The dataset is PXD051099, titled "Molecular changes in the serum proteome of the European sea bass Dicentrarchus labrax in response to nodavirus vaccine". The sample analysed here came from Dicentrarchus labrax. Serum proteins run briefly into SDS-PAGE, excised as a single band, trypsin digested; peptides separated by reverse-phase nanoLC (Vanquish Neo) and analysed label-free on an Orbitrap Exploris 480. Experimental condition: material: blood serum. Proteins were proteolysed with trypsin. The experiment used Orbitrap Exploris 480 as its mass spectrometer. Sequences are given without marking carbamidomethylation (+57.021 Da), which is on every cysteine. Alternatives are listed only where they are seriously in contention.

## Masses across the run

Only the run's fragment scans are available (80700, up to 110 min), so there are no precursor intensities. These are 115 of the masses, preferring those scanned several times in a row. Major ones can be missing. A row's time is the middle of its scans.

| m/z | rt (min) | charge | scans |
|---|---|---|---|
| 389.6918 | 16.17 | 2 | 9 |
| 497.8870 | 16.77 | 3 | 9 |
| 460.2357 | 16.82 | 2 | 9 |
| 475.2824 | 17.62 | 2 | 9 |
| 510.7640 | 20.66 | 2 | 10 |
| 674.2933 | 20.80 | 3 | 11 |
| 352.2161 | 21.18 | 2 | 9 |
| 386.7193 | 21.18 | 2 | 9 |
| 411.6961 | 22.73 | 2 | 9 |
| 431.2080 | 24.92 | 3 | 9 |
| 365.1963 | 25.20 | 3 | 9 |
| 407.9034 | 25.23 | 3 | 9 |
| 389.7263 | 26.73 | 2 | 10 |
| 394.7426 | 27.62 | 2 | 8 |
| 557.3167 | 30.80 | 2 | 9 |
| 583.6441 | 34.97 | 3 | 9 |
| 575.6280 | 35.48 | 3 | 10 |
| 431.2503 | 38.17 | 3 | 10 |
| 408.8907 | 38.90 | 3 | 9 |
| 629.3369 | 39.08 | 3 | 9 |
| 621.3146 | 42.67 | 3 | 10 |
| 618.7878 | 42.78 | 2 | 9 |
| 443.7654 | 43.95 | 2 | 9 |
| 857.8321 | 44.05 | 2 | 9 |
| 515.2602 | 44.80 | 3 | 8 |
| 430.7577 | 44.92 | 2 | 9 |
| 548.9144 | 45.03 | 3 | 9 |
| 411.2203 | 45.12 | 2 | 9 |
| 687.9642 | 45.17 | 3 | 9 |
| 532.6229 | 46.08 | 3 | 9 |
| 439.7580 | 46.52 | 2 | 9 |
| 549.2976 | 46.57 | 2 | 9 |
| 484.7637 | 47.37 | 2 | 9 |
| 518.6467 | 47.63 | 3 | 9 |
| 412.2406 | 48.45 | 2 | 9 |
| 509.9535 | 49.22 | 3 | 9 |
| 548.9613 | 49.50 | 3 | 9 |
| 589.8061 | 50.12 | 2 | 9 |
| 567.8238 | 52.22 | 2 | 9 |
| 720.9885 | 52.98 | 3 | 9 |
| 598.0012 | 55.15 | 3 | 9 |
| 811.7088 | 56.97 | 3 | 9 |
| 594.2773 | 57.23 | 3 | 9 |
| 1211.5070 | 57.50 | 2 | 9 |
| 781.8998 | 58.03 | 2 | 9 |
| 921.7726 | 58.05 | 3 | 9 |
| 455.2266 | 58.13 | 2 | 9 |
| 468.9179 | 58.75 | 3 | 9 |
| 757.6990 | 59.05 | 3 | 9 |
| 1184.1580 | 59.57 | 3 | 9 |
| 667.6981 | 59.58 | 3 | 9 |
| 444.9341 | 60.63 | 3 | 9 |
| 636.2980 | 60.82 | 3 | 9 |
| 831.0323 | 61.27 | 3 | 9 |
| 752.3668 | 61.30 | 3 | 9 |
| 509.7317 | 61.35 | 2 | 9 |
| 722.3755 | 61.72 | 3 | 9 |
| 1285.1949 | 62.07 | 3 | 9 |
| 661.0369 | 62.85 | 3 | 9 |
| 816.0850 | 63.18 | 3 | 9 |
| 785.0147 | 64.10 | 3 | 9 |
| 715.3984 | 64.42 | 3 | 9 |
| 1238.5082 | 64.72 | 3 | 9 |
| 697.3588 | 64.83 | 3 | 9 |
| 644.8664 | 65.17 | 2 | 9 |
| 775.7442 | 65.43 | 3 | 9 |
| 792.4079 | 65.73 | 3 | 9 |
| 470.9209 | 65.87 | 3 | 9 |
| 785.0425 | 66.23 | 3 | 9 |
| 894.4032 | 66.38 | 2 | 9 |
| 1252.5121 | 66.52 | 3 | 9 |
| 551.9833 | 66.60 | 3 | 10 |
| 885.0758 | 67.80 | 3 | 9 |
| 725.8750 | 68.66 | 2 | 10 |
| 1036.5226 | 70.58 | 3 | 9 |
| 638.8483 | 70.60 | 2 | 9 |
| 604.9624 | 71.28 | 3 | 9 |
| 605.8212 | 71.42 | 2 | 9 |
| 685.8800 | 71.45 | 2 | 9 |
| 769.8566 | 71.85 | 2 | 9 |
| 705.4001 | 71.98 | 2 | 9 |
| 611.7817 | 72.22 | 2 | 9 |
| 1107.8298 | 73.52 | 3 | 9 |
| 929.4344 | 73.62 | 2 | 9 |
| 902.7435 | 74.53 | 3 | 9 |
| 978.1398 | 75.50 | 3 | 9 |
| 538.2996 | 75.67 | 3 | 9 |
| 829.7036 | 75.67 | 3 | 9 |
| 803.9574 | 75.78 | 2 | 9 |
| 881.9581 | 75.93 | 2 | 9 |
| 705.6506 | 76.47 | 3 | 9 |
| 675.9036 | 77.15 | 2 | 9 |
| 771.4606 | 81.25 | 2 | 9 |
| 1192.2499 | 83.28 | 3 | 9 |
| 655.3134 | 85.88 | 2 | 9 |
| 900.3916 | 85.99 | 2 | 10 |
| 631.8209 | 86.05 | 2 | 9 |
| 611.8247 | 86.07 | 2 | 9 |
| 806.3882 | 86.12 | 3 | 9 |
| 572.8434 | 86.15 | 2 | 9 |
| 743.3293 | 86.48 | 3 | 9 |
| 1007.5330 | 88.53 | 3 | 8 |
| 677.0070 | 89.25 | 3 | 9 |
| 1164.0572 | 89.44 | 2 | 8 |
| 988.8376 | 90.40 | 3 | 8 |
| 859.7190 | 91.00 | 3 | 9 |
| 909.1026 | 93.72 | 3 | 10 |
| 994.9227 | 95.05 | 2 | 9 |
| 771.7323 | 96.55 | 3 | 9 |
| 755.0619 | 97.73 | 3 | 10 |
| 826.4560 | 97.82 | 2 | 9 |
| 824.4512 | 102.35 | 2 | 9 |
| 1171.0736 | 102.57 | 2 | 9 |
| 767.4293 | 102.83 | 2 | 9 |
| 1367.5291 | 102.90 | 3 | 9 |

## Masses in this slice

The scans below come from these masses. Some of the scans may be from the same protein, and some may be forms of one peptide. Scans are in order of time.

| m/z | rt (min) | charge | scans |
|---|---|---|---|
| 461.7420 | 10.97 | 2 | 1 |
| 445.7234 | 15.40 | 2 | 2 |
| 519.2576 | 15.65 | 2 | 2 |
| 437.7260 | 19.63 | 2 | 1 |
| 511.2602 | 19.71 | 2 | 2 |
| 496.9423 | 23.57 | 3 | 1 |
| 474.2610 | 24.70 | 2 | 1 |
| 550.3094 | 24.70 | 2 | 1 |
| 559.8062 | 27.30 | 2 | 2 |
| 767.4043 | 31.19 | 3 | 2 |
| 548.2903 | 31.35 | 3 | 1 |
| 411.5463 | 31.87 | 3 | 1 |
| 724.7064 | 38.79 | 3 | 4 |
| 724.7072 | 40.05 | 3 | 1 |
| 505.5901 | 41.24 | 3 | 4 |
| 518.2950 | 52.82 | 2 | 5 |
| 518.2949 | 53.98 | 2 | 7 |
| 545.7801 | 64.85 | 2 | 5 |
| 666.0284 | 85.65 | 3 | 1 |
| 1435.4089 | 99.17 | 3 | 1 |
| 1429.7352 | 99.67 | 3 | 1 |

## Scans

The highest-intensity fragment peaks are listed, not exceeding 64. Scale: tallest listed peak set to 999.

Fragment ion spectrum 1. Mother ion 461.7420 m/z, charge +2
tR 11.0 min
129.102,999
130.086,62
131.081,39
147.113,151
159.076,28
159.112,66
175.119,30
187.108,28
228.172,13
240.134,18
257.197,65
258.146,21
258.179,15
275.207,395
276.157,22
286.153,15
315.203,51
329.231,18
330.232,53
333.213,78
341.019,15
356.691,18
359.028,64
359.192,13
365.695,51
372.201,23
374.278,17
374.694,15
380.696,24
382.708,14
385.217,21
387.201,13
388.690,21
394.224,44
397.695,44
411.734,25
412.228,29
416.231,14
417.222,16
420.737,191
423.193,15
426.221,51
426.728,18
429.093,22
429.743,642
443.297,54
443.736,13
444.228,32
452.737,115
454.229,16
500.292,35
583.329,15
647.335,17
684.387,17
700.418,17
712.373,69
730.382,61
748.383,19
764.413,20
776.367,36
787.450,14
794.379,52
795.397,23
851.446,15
Peaks accounted for: 129.102 is y1-H2O; 429.743 is precursor-CH4SO++; 147.113 is y1; 452.737 is precursor-H2O++; 712.373 is b7-CH4SO; 130.086 is y1-NH3; 426.221 is y7++; 394.224 is y7-CH4SO++; 131.081 is a2; 776.367 is b7; 500.292 is b5; 159.076 is b2; 372.201 is b4; 276.157 is y2; 258.146 is y2-H2O; 388.690 is b7++; 764.413 is y6; 748.383 is a7; 647.335 is b6; 417.222 is y7-H2O++; 583.329 is b6-CH4SO; 851.446 is y7; 423.193 is y3; 382.708 is y6++; 359.192 is y3-CH4SO
Peptide matches:
1. ASGRKM(+15.99)EK | 0.99

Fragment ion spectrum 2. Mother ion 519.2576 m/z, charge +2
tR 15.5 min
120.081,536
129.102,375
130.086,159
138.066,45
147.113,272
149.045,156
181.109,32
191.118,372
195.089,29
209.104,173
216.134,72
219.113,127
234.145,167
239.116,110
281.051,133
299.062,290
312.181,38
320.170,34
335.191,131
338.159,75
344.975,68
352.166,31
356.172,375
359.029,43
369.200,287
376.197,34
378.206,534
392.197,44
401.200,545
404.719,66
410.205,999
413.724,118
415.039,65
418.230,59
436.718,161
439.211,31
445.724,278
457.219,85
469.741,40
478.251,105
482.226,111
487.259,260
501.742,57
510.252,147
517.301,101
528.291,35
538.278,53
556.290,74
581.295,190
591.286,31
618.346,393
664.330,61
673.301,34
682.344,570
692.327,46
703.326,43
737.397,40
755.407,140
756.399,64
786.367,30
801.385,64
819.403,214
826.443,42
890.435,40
Peaks accounted for: 410.205 is y7++; 682.344 is y6; 401.200 is y7-H2O++; 120.081 is imm(F); 378.206 is y7-CH4SO++; 618.346 is y6-CH4SO; 129.102 is y1-H2O; 356.172 is b3; 191.118 is a2; 445.724 is y8++; 147.113 is y1; 487.259 is precursor-CH4SO++; 819.403 is y7; 581.295 is y5; 209.104 is internal AH; 234.145 is y2; 436.718 is y8-H2O++; 130.086 is y1-NH3; 510.252 is precursor-H2O++; 755.407 is y7-CH4SO; 335.191 is y3; 219.113 is b2; 413.724 is y8-CH4SO++; 482.226 is y4; 239.116 is internal HT; 517.301 is y5-CH4SO; 457.219 is b4; 338.159 is b3-H2O; 556.290 is b5; 216.134 is y2-H2O; 801.385 is y7-H2O; 664.330 is y6-H2O; 418.230 is y4-CH4SO; 538.278 is b5-H2O; 703.326 is b6; 826.443 is y8-CH4SO; 890.435 is y8; 528.291 is a5; 181.109 is internal AH-CO; 439.211 is b4-H2O; 352.166 is b6++; 786.367 is b7-H2O
Peptide matches:
1. FAHTVM(+15.99)TSK | 0.99

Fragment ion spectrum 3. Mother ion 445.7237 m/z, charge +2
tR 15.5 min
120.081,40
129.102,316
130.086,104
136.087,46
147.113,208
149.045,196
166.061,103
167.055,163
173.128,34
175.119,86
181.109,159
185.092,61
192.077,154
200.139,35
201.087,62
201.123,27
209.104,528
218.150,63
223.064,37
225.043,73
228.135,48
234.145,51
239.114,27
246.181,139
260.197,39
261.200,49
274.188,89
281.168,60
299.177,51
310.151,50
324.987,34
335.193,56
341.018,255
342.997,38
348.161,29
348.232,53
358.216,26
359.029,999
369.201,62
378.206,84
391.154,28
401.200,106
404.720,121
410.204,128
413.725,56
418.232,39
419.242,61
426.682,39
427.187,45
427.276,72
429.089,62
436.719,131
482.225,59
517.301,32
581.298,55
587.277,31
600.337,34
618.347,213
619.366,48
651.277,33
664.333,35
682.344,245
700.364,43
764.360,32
Compared with scan 2, the neutral mass is about 147.07 Da lighter. The peaks in common include scan 2's y1, y2, y3, y4, y5, y6 and y7++. Shifted by that mass: that scan's b3 to 209.104 (b2 here), b4 to 310.151 (b3 here).
Peaks accounted for: 209.104 is b2; 129.102 is y1-H2O; 682.344 is y6; 618.347 is y6-CH4SO; 147.113 is y1; 181.109 is a2; 436.719 is precursor-H2O++; 410.204 is y7++; 401.200 is y7-H2O++; 130.086 is y1-NH3; 378.206 is y7-CH4SO++; 482.225 is y4; 335.193 is y3; 413.725 is precursor-CH4SO++; 581.298 is y5; 234.145 is y2; 310.151 is b3; 418.232 is y4-CH4SO; 664.333 is y6-H2O; 517.301 is y5-CH4SO; 348.161 is internal TVM(+15.99)
Peptide matches:
1. AHTVM(+15.99)TSK | 0.99

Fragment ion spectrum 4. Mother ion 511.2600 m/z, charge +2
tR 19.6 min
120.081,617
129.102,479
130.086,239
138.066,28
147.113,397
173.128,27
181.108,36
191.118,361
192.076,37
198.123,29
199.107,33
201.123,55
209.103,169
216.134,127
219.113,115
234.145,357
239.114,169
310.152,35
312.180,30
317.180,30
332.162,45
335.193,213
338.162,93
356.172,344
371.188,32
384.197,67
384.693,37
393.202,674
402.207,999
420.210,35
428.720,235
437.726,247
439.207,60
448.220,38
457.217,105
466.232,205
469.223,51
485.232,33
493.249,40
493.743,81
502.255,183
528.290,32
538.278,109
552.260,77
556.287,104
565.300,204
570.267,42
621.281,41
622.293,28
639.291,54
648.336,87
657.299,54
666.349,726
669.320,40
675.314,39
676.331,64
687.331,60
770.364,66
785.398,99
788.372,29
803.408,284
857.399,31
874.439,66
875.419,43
Relative to scan 2, the neutral mass is about 16.00 Da lighter. The peaks in common include that scan's b2, b3, b4, b5, y1, y2 and y3. Moved by the same mass: scan 2's b6 to 687.331, y4 to 466.232, y5 to 565.300, y6 to 666.349, y7 to 803.408.
Peaks accounted for: 402.207 is y7++; 666.349 is y6; 393.202 is y7-H2O++; 120.081 is imm(F); 129.102 is y1-H2O; 147.113 is y1; 191.118 is a2; 234.145 is y2; 356.172 is b3; 803.408 is y7; 437.726 is y8++; 130.086 is y1-NH3; 428.720 is y8-H2O++; 335.193 is y3; 466.232 is y4; 565.300 is y5; 502.255 is precursor-H2O++; 239.114 is internal HT; 209.103 is internal AH; 216.134 is y2-H2O; 219.113 is b2; 538.278 is b5-H2O; 457.217 is b4; 556.287 is b5; 785.398 is y7-H2O; 338.162 is b3-H2O; 648.336 is y6-H2O; 874.439 is y8; 770.364 is b7-H2O; 687.331 is b6; 439.207 is b4-H2O; 201.123 is internal TV; 469.223 is internal HTVM; 332.162 is internal TVM; 669.320 is b6-H2O; 448.220 is y4-H2O; 181.108 is internal AH-CO; 310.152 is internal AHT; 528.290 is a5; 857.399 is b8-H2O; 317.180 is y3-H2O; 788.372 is b7; 173.128 is internal TV-CO
Peptide matches:
1. FAHTVMTSK | 0.99

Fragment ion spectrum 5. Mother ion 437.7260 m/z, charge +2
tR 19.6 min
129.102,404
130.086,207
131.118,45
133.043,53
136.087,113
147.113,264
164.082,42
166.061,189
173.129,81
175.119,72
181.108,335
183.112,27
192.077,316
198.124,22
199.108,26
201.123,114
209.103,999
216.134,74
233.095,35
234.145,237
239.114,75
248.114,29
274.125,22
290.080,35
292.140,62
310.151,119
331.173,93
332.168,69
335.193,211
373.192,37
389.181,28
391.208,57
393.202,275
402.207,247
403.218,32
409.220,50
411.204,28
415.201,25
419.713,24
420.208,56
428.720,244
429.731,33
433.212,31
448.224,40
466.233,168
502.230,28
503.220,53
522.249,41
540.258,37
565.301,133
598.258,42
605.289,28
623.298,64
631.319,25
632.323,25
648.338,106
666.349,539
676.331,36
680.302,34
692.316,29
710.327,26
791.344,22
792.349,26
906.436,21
Against scan 3, the neutral mass is about 16.00 Da lighter. The peaks in common include scan 3's b2, b3, y1, y2 and y3. Moved by the same mass, divided by the ion's charge: that scan's y4 to 466.233, y5 to 565.301, y6 to 666.349, y7++ to 402.207.
Peaks accounted for: 209.103 is b2; 666.349 is y6; 129.102 is y1-H2O; 181.108 is a2; 393.202 is y7-H2O++; 147.113 is y1; 402.207 is y7++; 428.720 is precursor-H2O++; 234.145 is y2; 335.193 is y3; 130.086 is y1-NH3; 466.233 is y4; 565.301 is y5; 310.151 is b3; 201.123 is internal TV; 648.338 is y6-H2O; 173.129 is internal TV-CO; 239.114 is internal HT; 216.134 is y2-H2O; 623.298 is b6-H2O; 292.140 is b3-H2O; 391.208 is b4-H2O; 409.220 is b4; 522.249 is b5-H2O; 448.224 is y4-H2O; 540.258 is b5; 233.095 is internal MT; 433.212 is internal TVMT; 183.112 is internal TV-H2O; 710.327 is b7-H2O
Peptide matches:
1. AHTVMTSK | 0.99

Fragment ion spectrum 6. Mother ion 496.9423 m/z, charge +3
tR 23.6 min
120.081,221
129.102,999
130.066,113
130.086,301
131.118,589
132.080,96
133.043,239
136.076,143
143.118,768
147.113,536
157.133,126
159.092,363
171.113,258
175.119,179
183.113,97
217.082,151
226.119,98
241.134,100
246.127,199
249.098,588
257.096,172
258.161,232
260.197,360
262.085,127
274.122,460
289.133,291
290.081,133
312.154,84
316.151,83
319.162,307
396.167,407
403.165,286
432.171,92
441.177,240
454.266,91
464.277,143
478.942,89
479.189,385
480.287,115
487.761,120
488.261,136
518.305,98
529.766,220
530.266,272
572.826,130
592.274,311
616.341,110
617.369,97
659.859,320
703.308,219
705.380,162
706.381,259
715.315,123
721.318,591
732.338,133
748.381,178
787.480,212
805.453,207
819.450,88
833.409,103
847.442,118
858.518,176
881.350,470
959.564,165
Peaks accounted for: 143.118 is a2; 659.859 is y14++; 171.113 is b2; 787.480 is y8; 175.119 is y1; 858.518 is y9; 959.564 is y10; 572.826 is y12++; 480.287 is y10++; 616.341 is y13++; 518.305 is y5; 617.369 is y6
Peptide matches:
1. AVSSGQTAGLVKASGR | 0.99

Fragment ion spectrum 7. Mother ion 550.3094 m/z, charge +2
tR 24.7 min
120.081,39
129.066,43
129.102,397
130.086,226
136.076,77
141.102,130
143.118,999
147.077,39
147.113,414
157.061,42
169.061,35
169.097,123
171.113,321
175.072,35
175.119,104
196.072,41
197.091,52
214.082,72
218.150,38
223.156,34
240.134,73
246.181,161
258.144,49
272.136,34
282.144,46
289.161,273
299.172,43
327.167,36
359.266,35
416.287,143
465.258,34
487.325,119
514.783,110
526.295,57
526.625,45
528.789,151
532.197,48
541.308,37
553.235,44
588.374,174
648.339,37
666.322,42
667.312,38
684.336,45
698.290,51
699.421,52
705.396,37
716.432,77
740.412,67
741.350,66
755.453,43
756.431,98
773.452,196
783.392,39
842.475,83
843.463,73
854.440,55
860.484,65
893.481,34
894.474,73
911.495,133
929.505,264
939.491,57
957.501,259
Peaks accounted for: 143.118 is a2; 147.113 is y1; 129.102 is y1-H2O; 171.113 is b2; 929.505 is y10; 130.086 is y1-NH3; 773.452 is y8; 588.374 is y6; 246.181 is y2; 416.287 is y4; 911.495 is y10-H2O; 487.325 is y5; 756.431 is y8-NH3; 842.475 is y9; 716.432 is y7; 240.134 is b3-H2O; 214.082 is internal SS(-18.01)G; 741.350 is b9; 854.440 is b10; 258.144 is b3; 684.336 is b8; 299.172 is a4; 129.066 is internal AG; 157.061 is internal SS(-18.01); 666.322 is b8-H2O; 196.072 is internal SS(-18.01)G-H2O; 667.312 is b8-NH3; 541.308 is precursor-H2O++; 327.167 is b4; 359.266 is y3; 465.258 is y10++
Peptide matches:
1. AVSS(-18.01)GQTAGLVK | 0.55
2. AVS(-18.01)SGQTAGLVK | 0.35
Too few site-determining ions to place the modification firmly.

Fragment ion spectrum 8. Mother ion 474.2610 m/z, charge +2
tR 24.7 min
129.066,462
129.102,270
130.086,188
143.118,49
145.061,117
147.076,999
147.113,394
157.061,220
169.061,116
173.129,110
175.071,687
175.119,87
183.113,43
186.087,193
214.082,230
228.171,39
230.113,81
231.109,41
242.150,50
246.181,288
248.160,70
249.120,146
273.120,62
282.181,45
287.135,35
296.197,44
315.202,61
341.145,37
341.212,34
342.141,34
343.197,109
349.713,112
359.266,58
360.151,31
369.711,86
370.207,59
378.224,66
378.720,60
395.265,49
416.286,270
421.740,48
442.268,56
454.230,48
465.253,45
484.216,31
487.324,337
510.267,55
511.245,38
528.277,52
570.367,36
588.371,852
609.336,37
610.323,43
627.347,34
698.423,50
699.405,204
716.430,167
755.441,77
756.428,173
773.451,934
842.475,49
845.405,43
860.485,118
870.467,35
Peaks accounted for: 147.076 is a2; 773.451 is y8; 588.371 is y6; 175.071 is b2; 129.066 is internal AG; 147.113 is y1; 487.324 is y5; 246.181 is y2; 129.102 is y1-H2O; 416.286 is y4; 214.082 is b3-H2O; 157.061 is b2-H2O; 699.405 is y7-NH3; 186.087 is internal GQ; 130.086 is y1-NH3; 756.428 is y8-NH3; 716.430 is y7; 860.485 is y9; 145.061 is internal SG; 349.713 is y7-H2O++; 343.197 is internal TAGL; 230.113 is internal QT; 755.441 is y8-H2O; 378.224 is y8-H2O++; 273.120 is internal SGQ; 378.720 is y8-NH3++; 359.266 is y3; 698.423 is y7-H2O; 242.150 is internal AGL; 842.475 is y9-H2O; 421.740 is y9-H2O++; 465.253 is precursor-H2O++; 228.171 is y2-H2O; 570.367 is y6-H2O; 287.135 is internal GQT; 342.141 is b4-H2O; 360.151 is b4
Peptide matches:
1. SSGQTAGLVK | 0.99

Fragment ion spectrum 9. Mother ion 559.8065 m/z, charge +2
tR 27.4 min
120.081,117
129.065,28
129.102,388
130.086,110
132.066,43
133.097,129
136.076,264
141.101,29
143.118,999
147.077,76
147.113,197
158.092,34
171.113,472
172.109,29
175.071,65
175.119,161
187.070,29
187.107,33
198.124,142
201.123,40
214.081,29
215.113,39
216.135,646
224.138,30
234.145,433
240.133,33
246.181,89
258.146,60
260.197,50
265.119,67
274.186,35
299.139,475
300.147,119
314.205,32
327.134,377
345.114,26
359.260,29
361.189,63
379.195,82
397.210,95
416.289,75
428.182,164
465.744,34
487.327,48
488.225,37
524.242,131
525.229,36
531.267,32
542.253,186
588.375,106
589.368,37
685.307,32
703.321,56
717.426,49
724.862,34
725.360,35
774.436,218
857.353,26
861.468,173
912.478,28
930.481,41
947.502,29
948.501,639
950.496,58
Relative to scan 8, the neutral mass is about 171.09 Da heavier. Shared peaks include scan 8's y1, y2, y3, y4, y5 and y6.
Peaks accounted for: 143.118 is a2; 948.501 is y10; 171.113 is b2; 129.102 is y1-H2O; 774.436 is y8; 147.113 is y1; 861.468 is y9; 130.086 is y1-NH3; 588.375 is y6; 246.181 is y2; 147.077 is internal SS-CO; 416.289 is y4; 175.071 is internal SS; 258.146 is b3; 703.321 is b8; 487.327 is y5; 930.481 is y10-H2O; 465.744 is y10-H2O++; 240.133 is b3-H2O; 187.107 is internal VS; 685.307 is b8-H2O; 359.260 is y3; 187.070 is internal GQ(+0.98); 129.065 is internal AG
Peptide matches:
1. AVSSGQ(+0.98)TAGLVK | 0.99

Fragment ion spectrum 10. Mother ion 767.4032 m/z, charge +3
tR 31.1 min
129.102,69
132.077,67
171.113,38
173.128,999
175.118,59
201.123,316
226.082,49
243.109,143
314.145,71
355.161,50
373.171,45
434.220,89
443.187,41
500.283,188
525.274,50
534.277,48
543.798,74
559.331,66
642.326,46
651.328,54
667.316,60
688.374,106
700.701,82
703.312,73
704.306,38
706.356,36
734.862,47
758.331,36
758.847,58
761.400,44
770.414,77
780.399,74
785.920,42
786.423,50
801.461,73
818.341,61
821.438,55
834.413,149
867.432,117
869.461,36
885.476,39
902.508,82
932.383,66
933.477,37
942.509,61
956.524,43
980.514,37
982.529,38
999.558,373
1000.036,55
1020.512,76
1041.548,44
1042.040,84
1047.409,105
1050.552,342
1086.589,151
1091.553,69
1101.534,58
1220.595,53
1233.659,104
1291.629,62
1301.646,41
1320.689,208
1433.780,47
Peaks accounted for: 173.128 is a2; 999.558 is y8; 1050.552 is y18++; 201.123 is b2; 1320.689 is y11; 500.283 is y8++; 1086.589 is y9; 867.432 is b8; 688.374 is y5; 1233.659 is y10; 434.220 is b8++; 1042.040 is y18-NH3++; 700.701 is y18+++; 902.508 is y7; 543.798 is y9++; 801.461 is y6; 129.102 is y1-H2O; 559.331 is y4; 942.509 is y16++; 821.438 is y14++; 651.328 is b12++; 786.423 is y13++ 13C; 525.274 is b10-H2O++; 534.277 is b10++; 1433.780 is y12; 642.326 is b12-H2O++; 761.400 is precursor-H2O+++; 1041.548 is y18-H2O++; 785.920 is y13++; 1301.646 is b12; 982.529 is y8-NH3; 980.514 is b9
Peptide matches:
1. TVTDNKAHISFSPTLEQQRK | 0.99
Likely also present: NQAEASVGAGEVVM(+15.99)R, charge 2, m/z 767.37; its peaks: 175.118 is y1; 243.109 is b2; 314.145 is b3; 443.187 is b4; 706.356 is y6; 834.413 is y8; 933.477 is y9; 1020.512 is y10; 1091.553 is y11; 1220.595 is y12; 1291.629 is y13

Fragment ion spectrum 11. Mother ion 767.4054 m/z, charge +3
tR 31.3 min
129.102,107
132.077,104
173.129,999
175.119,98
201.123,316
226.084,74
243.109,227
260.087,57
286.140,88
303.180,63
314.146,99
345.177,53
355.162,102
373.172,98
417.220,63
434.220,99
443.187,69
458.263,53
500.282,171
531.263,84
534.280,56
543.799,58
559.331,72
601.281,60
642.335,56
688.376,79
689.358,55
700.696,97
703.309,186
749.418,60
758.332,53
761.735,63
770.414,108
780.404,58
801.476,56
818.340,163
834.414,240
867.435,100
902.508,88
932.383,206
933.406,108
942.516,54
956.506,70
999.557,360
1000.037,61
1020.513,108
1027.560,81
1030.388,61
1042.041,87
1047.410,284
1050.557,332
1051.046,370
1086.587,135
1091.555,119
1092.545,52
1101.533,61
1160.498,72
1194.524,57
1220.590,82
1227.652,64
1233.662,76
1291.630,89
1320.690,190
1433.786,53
Same precursor as scan 10 and at about the same time. Shared peaks include scan 10's y9, y9++, y10, y11, y12, y16++, y18++ and y18+++.
Peaks accounted for: 173.129 is a2; 999.557 is y8; 1050.557 is y18++; 201.123 is b2; 1320.690 is y11; 500.282 is y8++; 1086.587 is y9; 1091.555 is y19-NH3++; 129.102 is y1-H2O; 867.435 is b8; 434.220 is b8++; 700.696 is y18+++; 902.508 is y7; 286.140 is internal SPT; 1042.041 is y18-NH3++; 688.376 is y5; 1233.662 is y10; 559.331 is y4; 761.735 is precursor-NH3+++; 1000.037 is y17++; 543.799 is y9++; 642.335 is b12-H2O++; 534.280 is b10++; 942.516 is y16++; 1433.786 is y12
Peptide matches:
1. TVTDNKAHISFSPTLEQQRK | 0.99
Likely also present: NQAEASVGAGEVVM(+15.99)R, charge 2, m/z 767.37; its peaks: 175.119 is y1; 243.109 is b2; 314.146 is b3; 443.187 is b4; 834.414 is y8; 1020.513 is y10; 1220.590 is y12; 1291.630 is y13

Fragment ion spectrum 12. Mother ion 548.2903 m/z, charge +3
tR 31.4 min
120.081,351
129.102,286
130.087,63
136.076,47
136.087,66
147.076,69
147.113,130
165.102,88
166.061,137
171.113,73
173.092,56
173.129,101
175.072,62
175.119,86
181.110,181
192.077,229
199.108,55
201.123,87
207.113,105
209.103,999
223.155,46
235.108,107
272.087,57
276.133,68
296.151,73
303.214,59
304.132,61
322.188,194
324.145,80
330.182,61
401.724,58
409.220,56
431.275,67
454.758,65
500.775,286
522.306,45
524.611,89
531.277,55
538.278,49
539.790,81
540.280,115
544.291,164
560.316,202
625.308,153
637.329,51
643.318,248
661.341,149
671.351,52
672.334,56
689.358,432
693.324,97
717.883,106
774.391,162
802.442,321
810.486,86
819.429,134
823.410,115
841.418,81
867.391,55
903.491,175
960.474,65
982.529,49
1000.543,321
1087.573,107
Peaks accounted for: 209.103 is b2; 689.358 is y5; 120.081 is imm(F); 802.442 is y6; 1000.543 is y8; 500.775 is y8++; 129.102 is y1-H2O; 643.318 is b6; 560.316 is y4; 322.188 is b3; 181.110 is a2; 903.491 is y7; 544.291 is y9++; 625.308 is b6-H2O; 661.341 is y11++; 147.113 is y1; 823.410 is b8-H2O; 1087.573 is y9; 235.108 is internal SF; 717.883 is y12++; 207.113 is internal SF-CO; 173.129 is internal IS-CO; 524.611 is y13+++; 201.123 is internal IS; 841.418 is b8; 171.113 is internal PT-CO; 431.275 is y3; 130.087 is y1-NH3; 303.214 is y2; 401.724 is y6++; 409.220 is b4; 672.334 is y5-NH3; 199.108 is internal PT; 671.351 is y5-H2O; 538.278 is b5-H2O; 982.529 is y8-H2O
Peptide matches:
1. AHISFSPTLEQ(+0.98)QRK | 0.80
2. AHISFSPTLEQQ(+0.98)RK | 0.20
Too few site-determining ions to place the modification firmly.

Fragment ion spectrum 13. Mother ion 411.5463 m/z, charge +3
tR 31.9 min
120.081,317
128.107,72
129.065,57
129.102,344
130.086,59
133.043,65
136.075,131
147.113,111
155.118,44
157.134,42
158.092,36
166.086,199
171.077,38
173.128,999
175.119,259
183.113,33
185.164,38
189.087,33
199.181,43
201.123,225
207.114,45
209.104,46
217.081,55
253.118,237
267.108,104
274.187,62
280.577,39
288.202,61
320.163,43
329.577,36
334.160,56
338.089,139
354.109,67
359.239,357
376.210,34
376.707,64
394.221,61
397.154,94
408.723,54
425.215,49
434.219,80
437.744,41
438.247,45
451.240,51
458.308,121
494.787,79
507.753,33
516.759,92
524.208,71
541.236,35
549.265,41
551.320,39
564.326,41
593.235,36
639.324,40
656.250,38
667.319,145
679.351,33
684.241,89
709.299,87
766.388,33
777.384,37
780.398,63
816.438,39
Compared with scan 10, this peptide measures about 1067.57 Da lighter. The peaks in common include scan 10's b2 and b8++. Moved by the same mass, divided by the ion's charge: that scan's y10 to 166.086 (y1 here), y11 to 253.118 (y2 here), y16++ to 408.723 (y7++ here), y18++ to 516.759 (y9++ here).
Peaks accounted for: 173.128 is a2; 120.081 is imm(F); 253.118 is y2; 201.123 is b2; 166.086 is y1; 516.759 is y9++; 434.219 is b8++; 408.723 is y7++; 451.240 is internal NKAH; 425.215 is b8-H2O++; 816.438 is y7; 183.113 is b2-H2O; 507.753 is y9-H2O++
Peptide matches:
1. TVTDNKAHISF | 0.95

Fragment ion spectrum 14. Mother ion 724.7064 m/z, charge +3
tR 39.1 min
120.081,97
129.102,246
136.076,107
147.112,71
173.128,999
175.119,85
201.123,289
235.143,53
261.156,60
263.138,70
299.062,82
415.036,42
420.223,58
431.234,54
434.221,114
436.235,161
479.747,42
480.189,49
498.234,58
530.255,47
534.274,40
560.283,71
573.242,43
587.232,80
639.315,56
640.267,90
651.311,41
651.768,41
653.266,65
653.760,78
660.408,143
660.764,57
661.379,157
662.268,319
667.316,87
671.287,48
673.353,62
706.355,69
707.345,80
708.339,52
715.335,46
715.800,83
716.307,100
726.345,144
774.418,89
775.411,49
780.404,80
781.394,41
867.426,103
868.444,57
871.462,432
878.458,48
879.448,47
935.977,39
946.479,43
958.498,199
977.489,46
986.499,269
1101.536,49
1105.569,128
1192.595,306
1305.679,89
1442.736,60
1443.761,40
Relative to scan 10, the neutral mass is about 128.09 Da lighter. The peaks in common include that scan's b2, b8, b8++ and b10++. Shifted by that mass, divided by the ion's charge: that scan's y4 to 431.234 (y3 here), y5 to 560.283 (y4 here), y7 to 774.418 (y6 here), y8 to 871.462 (y7 here), y8++ to 436.235 (y7++ here).
Peaks accounted for: 173.128 is a2; 871.462 is y7; 1192.595 is y10; 201.123 is b2; 986.499 is y17++; 958.498 is y8; 436.235 is y7++; 1105.569 is y9; 434.221 is b8++; 867.426 is b8; 120.081 is imm(F); 774.418 is y6; 1305.679 is y11; 175.119 is y1; 560.283 is y4; 673.353 is y5; 1442.736 is y12; 431.234 is y3; 878.458 is y15++; 977.489 is y17-H2O++; 479.747 is y8++; 534.274 is b10++; 935.977 is y16++
Peptide matches:
1. TVTDNKAHISFSPTLEQQR | 0.99

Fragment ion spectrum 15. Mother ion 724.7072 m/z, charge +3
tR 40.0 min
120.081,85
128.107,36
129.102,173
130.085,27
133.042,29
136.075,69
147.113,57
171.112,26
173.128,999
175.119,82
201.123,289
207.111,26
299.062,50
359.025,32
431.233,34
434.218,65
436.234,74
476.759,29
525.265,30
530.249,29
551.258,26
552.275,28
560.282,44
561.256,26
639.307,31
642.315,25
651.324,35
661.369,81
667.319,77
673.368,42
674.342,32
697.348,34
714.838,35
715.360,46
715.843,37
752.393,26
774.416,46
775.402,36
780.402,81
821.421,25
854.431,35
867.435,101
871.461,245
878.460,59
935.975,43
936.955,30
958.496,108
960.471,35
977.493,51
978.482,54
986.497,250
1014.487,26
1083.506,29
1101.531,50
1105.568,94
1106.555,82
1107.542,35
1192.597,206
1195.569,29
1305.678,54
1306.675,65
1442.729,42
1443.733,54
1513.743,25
Same precursor as scan 14. The peaks in common include that scan's y8, y9, y10, y11, y12, y15++, y16++ and y17++.
Peaks accounted for: 173.128 is a2; 201.123 is b2; 986.497 is y17++; 871.461 is y7; 1192.597 is y10; 958.496 is y8; 867.435 is b8; 1105.568 is y9; 120.081 is imm(F); 175.119 is y1; 436.234 is y7++; 1306.675 is y11 13C; 434.218 is b8++; 878.460 is y15++; 1305.678 is y11; 1443.733 is y12 13C; 977.493 is y17-H2O++; 774.416 is y6; 560.282 is y4; 935.975 is y16++; 673.368 is y5; 1442.729 is y12; 854.431 is y7-NH3; 651.324 is b12++; 431.233 is y3; 697.348 is internal PTLEQQ; 642.315 is b6-NH3
Peptide matches:
1. TVTDNKAHISFSPTLEQQR | 0.99

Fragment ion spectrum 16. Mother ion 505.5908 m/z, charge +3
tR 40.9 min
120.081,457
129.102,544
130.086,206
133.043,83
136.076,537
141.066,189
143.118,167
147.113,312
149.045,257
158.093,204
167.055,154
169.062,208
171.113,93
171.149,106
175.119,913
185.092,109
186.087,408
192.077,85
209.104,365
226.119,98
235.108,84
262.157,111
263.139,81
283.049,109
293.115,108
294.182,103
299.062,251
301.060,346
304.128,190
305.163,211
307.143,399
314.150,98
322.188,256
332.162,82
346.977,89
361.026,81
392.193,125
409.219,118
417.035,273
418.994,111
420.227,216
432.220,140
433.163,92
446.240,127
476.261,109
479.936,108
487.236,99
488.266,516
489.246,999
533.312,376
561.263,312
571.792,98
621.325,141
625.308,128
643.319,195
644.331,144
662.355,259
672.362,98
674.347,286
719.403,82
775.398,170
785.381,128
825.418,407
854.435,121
Peaks accounted for: 175.119 is y1; 120.081 is imm(F); 209.104 is b2; 561.263 is y4; 674.347 is y5; 322.188 is b3; 158.093 is y1-NH3; 643.319 is b6; 775.398 is y6; 432.220 is y3; 625.308 is b6-H2O; 854.435 is y7-H2O; 409.219 is b4; 314.150 is internal FSP-H2O; 332.162 is internal FSP
Peptide matches:
1. AHISFSPTLEQQ(+0.98)R | 0.55
2. AHISFSPTLEQ(+0.98)QR | 0.45
Too few site-determining ions to place the modification firmly.

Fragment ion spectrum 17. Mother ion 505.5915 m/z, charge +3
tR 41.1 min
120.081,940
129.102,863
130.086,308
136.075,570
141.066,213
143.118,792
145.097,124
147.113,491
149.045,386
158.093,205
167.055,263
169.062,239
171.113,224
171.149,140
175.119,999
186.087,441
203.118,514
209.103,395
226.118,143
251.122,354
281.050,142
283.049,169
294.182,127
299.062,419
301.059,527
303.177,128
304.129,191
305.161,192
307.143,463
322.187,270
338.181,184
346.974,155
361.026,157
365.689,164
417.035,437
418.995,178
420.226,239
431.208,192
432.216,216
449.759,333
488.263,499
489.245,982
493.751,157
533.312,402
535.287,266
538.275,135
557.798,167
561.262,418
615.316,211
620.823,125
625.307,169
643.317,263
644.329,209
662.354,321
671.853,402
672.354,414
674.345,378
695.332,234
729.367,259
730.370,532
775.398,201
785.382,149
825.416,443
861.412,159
Peaks accounted for: 175.119 is y1; 120.081 is imm(F); 561.262 is y4; 209.103 is b2; 674.345 is y5; 322.187 is b3; 643.317 is b6; 432.216 is y3; 158.093 is y1-NH3; 775.398 is y6; 338.181 is internal HIS; 625.307 is b6-H2O; 538.275 is b5-H2O; 303.177 is y2
Peptide matches:
1. AHISFSPTLEQ(+0.98)QR | 0.90
2. AHISFSPTLEQQ(+0.98)R | 0.10
Too few site-determining ions to place the modification firmly.

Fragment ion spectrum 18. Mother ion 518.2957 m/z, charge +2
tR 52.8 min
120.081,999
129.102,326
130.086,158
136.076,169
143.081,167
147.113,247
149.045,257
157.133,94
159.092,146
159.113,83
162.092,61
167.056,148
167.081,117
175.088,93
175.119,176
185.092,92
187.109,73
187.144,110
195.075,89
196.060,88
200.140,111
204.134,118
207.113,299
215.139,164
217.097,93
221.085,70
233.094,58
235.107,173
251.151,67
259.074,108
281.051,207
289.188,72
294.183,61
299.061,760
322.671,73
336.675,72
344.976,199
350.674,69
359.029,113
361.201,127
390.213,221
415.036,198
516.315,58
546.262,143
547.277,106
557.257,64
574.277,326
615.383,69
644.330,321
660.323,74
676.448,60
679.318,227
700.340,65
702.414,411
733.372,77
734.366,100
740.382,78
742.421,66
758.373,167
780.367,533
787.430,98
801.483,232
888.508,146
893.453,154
Peaks accounted for: 120.081 is imm(F); 702.414 is y7; 129.102 is y1-H2O; 207.113 is a2; 147.113 is y1; 801.483 is y8; 235.107 is b2; 130.086 is y1-NH3; 888.508 is y9; 200.140 is y2-H2O; 217.097 is b2-H2O; 289.188 is y3; 615.383 is y6; 516.315 is y5
Peptide matches:
1. FSVSVNIAAK | 0.99

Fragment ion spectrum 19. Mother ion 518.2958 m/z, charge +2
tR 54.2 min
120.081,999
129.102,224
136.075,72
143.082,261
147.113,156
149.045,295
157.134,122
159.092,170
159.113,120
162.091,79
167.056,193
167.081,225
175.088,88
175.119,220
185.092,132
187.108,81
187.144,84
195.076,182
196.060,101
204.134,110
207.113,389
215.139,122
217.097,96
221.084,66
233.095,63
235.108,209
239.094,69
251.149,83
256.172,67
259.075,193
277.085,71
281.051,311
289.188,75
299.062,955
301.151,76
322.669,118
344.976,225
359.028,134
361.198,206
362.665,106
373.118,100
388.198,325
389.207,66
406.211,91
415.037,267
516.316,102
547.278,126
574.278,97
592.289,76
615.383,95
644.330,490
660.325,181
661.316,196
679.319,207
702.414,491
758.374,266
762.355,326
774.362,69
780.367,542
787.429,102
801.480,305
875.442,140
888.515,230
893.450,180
Same precursor as scan 18. The peaks in common include scan 18's b2, y1, y3, y5, y6, y7, y8 and y9.
Peaks accounted for: 120.081 is imm(F); 702.414 is y7; 207.113 is a2; 801.480 is y8; 888.515 is y9; 129.102 is y1-H2O; 235.108 is b2; 147.113 is y1; 516.316 is y5; 217.097 is b2-H2O; 615.383 is y6; 301.151 is internal SVN; 289.188 is y3
Peptide matches:
1. FSVSVNIAAK | 0.99

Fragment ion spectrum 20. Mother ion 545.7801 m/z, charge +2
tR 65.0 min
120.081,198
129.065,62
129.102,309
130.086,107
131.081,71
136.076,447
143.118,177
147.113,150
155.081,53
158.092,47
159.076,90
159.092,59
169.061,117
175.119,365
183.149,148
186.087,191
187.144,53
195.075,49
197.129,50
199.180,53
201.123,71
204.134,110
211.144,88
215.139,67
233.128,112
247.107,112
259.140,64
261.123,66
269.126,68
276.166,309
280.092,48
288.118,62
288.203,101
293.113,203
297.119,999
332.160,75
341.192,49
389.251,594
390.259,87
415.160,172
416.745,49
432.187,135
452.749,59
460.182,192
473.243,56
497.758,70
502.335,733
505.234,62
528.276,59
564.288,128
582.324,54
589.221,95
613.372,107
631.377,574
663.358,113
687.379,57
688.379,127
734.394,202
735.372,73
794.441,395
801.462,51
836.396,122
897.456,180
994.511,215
Peaks accounted for: 297.119 is b3; 502.335 is y4; 389.251 is y3; 631.377 is y5; 136.076 is imm(Y); 794.441 is y6; 175.119 is y1; 276.166 is y2; 293.113 is internal YE; 460.182 is b4; 186.087 is internal GQ; 432.187 is a4; 169.061 is b2; 613.372 is y5-H2O; 589.221 is b5; 269.126 is a3; 215.139 is internal LT; 259.140 is y2-NH3; 452.749 is y7-H2O++; 187.144 is internal LT-CO; 197.129 is internal LT-H2O; 280.092 is b3-NH3; 158.092 is y1-NH3
Peptide matches:
1. (-17.03)-QGQYEILTR | 0.99

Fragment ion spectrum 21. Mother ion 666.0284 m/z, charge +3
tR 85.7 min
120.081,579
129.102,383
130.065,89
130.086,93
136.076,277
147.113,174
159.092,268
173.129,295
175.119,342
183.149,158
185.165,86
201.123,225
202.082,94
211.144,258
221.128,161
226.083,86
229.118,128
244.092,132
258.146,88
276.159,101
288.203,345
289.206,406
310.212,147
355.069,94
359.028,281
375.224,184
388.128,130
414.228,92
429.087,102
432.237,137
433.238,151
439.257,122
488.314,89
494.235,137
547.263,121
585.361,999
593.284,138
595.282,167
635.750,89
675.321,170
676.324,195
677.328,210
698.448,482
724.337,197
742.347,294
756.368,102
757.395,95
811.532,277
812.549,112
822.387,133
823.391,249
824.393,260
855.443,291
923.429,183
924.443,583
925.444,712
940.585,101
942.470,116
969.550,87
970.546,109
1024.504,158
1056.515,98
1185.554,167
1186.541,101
Peaks accounted for: 585.361 is y5; 924.443 is b9-H2O; 120.081 is imm(F); 698.448 is y6; 129.102 is y1-H2O; 742.347 is b7; 855.443 is b8; 811.532 is y7; 724.337 is b7-H2O; 375.224 is y3; 147.113 is y1; 595.282 is b6; 1185.554 is b11; 310.212 is internal PLV; 593.284 is b11++; 494.235 is b5; 439.257 is internal PLVE; 942.470 is b9; 276.159 is y2; 940.585 is y8; 1056.515 is b10; 130.086 is y1-NH3; 488.314 is y4; 258.146 is a3
Peptide matches:
1. VDAHATFLSNELLPLVEK | 0.99

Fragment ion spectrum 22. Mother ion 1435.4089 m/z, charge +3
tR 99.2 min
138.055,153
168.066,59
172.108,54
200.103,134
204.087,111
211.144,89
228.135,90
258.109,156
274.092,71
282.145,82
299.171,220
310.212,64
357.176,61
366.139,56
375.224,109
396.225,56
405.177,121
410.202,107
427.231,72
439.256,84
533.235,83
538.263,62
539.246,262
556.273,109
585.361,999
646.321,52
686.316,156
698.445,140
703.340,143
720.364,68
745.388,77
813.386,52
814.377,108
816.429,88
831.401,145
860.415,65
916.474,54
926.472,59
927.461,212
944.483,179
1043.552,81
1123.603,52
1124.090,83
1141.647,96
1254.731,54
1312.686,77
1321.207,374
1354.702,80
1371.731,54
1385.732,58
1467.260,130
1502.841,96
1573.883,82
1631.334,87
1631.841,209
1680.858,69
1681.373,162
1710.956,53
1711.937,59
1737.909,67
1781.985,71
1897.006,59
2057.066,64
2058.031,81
Relative to scan 21, the neutral mass is about 2308.14 Da heavier. Shared peaks include that scan's y3, y5 and y6.
Peaks accounted for: 585.361 is y5; 1321.207 is y24++; 539.246 is b5-NH3; 299.171 is b3; 927.461 is b8-NH3; 1631.841 is y29++ 13C; 944.483 is b8; 1681.373 is y30++ 13C; 686.316 is b6-NH3; 258.109 is internal QE; 831.401 is b7; 703.340 is b6; 698.445 is y6; 200.103 is b2; 1467.260 is y26++; 405.177 is internal QEF; 556.273 is b5; 375.224 is y3; 814.377 is b7-NH3; 410.202 is b4-NH3; 1141.647 is y10; 1502.841 is y13; 228.135 is internal VQ; 211.144 is internal LP; 1631.334 is y29++; 439.256 is internal PLVE; 533.235 is internal QEFQ; 282.145 is b3-NH3; 1573.883 is y14; 1043.552 is b9; 1354.702 is b12-NH3; 1312.686 is y24-NH3++; 427.231 is b4; 1781.985 is y16; 1680.858 is y30++; 310.212 is internal PLV; 538.263 is b5-H2O; 357.176 is internal VQE; 1897.006 is y17; 926.472 is b8-H2O; 396.225 is internal PQGI; 1254.731 is y11; 172.108 is a2; 1371.731 is b12; 1710.956 is y15; 813.386 is b7-H2O; 646.321 is internal PQGISY
Peptide matches:
1. QAVQEFQIVTNIYEPQGISYVDAHATFLSNELLPLVEK | 0.99

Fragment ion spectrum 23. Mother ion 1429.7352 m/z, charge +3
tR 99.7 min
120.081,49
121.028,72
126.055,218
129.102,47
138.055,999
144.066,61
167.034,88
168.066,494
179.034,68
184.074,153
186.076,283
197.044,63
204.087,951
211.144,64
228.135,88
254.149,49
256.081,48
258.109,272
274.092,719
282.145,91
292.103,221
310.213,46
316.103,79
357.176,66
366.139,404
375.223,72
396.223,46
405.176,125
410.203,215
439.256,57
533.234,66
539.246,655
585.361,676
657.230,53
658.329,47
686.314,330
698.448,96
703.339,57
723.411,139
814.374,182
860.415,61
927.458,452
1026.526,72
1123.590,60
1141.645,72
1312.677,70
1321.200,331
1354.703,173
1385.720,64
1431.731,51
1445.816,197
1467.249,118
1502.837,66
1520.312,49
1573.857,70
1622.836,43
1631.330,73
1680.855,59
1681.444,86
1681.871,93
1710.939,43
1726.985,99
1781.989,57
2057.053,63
Relative to scan 22, the neutral mass is about 17.02 Da lighter. Shared peaks include that scan's y10, y13, y15, y16, y24++, y26++, y29++ and y30++. Moved by the same mass: that scan's b3 to 282.145, b4 to 410.203, b5 to 539.246, b6 to 686.314, b7 to 814.374.
Peaks accounted for: 585.361 is y5; 539.246 is b5; 927.458 is b8; 1321.200 is y24++; 686.314 is b6; 410.203 is b4; 814.374 is b7; 1354.703 is b12; 405.176 is internal QEF; 1467.249 is y26++; 698.448 is y6; 282.145 is b3; 1631.330 is y29++; 1026.526 is b9; 375.223 is y3; 1141.645 is y10; 1312.677 is y24-NH3++; 357.176 is internal VQE; 533.234 is internal QEFQ; 1502.837 is y13; 1385.720 is y25++; 1123.590 is y20++; 1680.855 is y30++; 1781.989 is y16; 439.256 is internal PLVE; 120.081 is imm(F); 254.149 is a3; 129.102 is y1-H2O; 396.223 is internal PQGI; 310.213 is internal PLV; 1710.939 is y15; 1622.836 is y29-NH3++
Peptide matches:
1. (-17.03)-QAVQEFQIVTNIYEPQGISYVDAHATFLSNELLPLVEK | 0.99

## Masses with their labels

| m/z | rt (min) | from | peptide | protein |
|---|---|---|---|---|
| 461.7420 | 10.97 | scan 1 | ASGRKM(+15.99)EK | Inter-alpha-trypsin inhibitor heavy chain H3 (A0A8P4KAF5) |
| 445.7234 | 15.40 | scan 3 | AHTVM(+15.99)TSK | Inter-alpha-trypsin inhibitor heavy chain H3 (A0A8P4KAF5) |
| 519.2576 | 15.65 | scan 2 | FAHTVM(+15.99)TSK | Inter-alpha-trypsin inhibitor heavy chain H3 (A0A8P4KAF5) |
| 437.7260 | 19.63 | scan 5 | AHTVMTSK | Inter-alpha-trypsin inhibitor heavy chain H3 (A0A8P4KAF5) |
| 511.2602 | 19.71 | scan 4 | FAHTVMTSK | Inter-alpha-trypsin inhibitor heavy chain H3 (A0A8P4KAF5) |
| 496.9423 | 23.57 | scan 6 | AVSSGQTAGLVKASGR | Inter-alpha-trypsin inhibitor heavy chain H3 (A0A8P4KAF5) |
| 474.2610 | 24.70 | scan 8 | SSGQTAGLVK | Inter-alpha-trypsin inhibitor heavy chain H3 (A0A8P4KAF5) |
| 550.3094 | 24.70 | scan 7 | AVSS(-18.01)GQTAGLVK (site uncertain) | Inter-alpha-trypsin inhibitor heavy chain H3 (A0A8P4KAF5) |
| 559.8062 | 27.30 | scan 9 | AVSSGQ(+0.98)TAGLVK | Inter-alpha-trypsin inhibitor heavy chain H3 (A0A8P4KAF5) |
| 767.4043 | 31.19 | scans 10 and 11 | TVTDNKAHISFSPTLEQQRK | Inter-alpha-trypsin inhibitor heavy chain H3 (A0A8P4KAF5) |
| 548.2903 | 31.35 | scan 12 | AHISFSPTLEQ(+0.98)QRK (site uncertain) | Inter-alpha-trypsin inhibitor heavy chain H3 (A0A8P4KAF5) |
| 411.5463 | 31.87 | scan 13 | TVTDNKAHISF | Inter-alpha-trypsin inhibitor heavy chain H3 (A0A8P4KAF5) |
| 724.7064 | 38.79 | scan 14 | TVTDNKAHISFSPTLEQQR | Inter-alpha-trypsin inhibitor heavy chain H3 (A0A8P4KAF5) |
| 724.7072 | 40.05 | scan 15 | TVTDNKAHISFSPTLEQQR | Inter-alpha-trypsin inhibitor heavy chain H3 (A0A8P4KAF5) |
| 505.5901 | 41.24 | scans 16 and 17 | AHISFSPTLEQ(+0.98)QR (site uncertain) | Inter-alpha-trypsin inhibitor heavy chain H3 (A0A8P4KAF5) |
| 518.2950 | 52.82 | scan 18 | FSVSVNIAAK | Inter-alpha-trypsin inhibitor heavy chain H3 (A0A8P4KAF5) |
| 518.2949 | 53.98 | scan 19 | FSVSVNIAAK | Inter-alpha-trypsin inhibitor heavy chain H3 (A0A8P4KAF5) |
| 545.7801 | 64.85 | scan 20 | (-17.03)-QGQYEILTR | Inter-alpha-trypsin inhibitor heavy chain H3 (A0A8P4KAF5) |
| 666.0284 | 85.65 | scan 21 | VDAHATFLSNELLPLVEK | Inter-alpha-trypsin inhibitor heavy chain H3 (A0A8P4KAF5) |
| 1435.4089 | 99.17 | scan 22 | QAVQEFQIVTNIYEPQGISYVDAHATFLSNELLPLVEK | Inter-alpha-trypsin inhibitor heavy chain H3 (A0A8P4KAF5) |
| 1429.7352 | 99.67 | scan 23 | (-17.03)-QAVQEFQIVTNIYEPQGISYVDAHATFLSNELLPLVEK | Inter-alpha-trypsin inhibitor heavy chain H3 (A0A8P4KAF5) |

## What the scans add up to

- Scans 1, 2, 3, 4, 5, 6, 7, 8, 9, 10, 11, 12, 13, 14, 15, 16, 17, 18, 19, 20, 21, 22 and 23: 15 peptides of Inter-alpha-trypsin inhibitor heavy chain H3 (A0A8P4KAF5). These scans cover residues 72-80, 132-161, 178-186 and 191-248 of its 890 residues.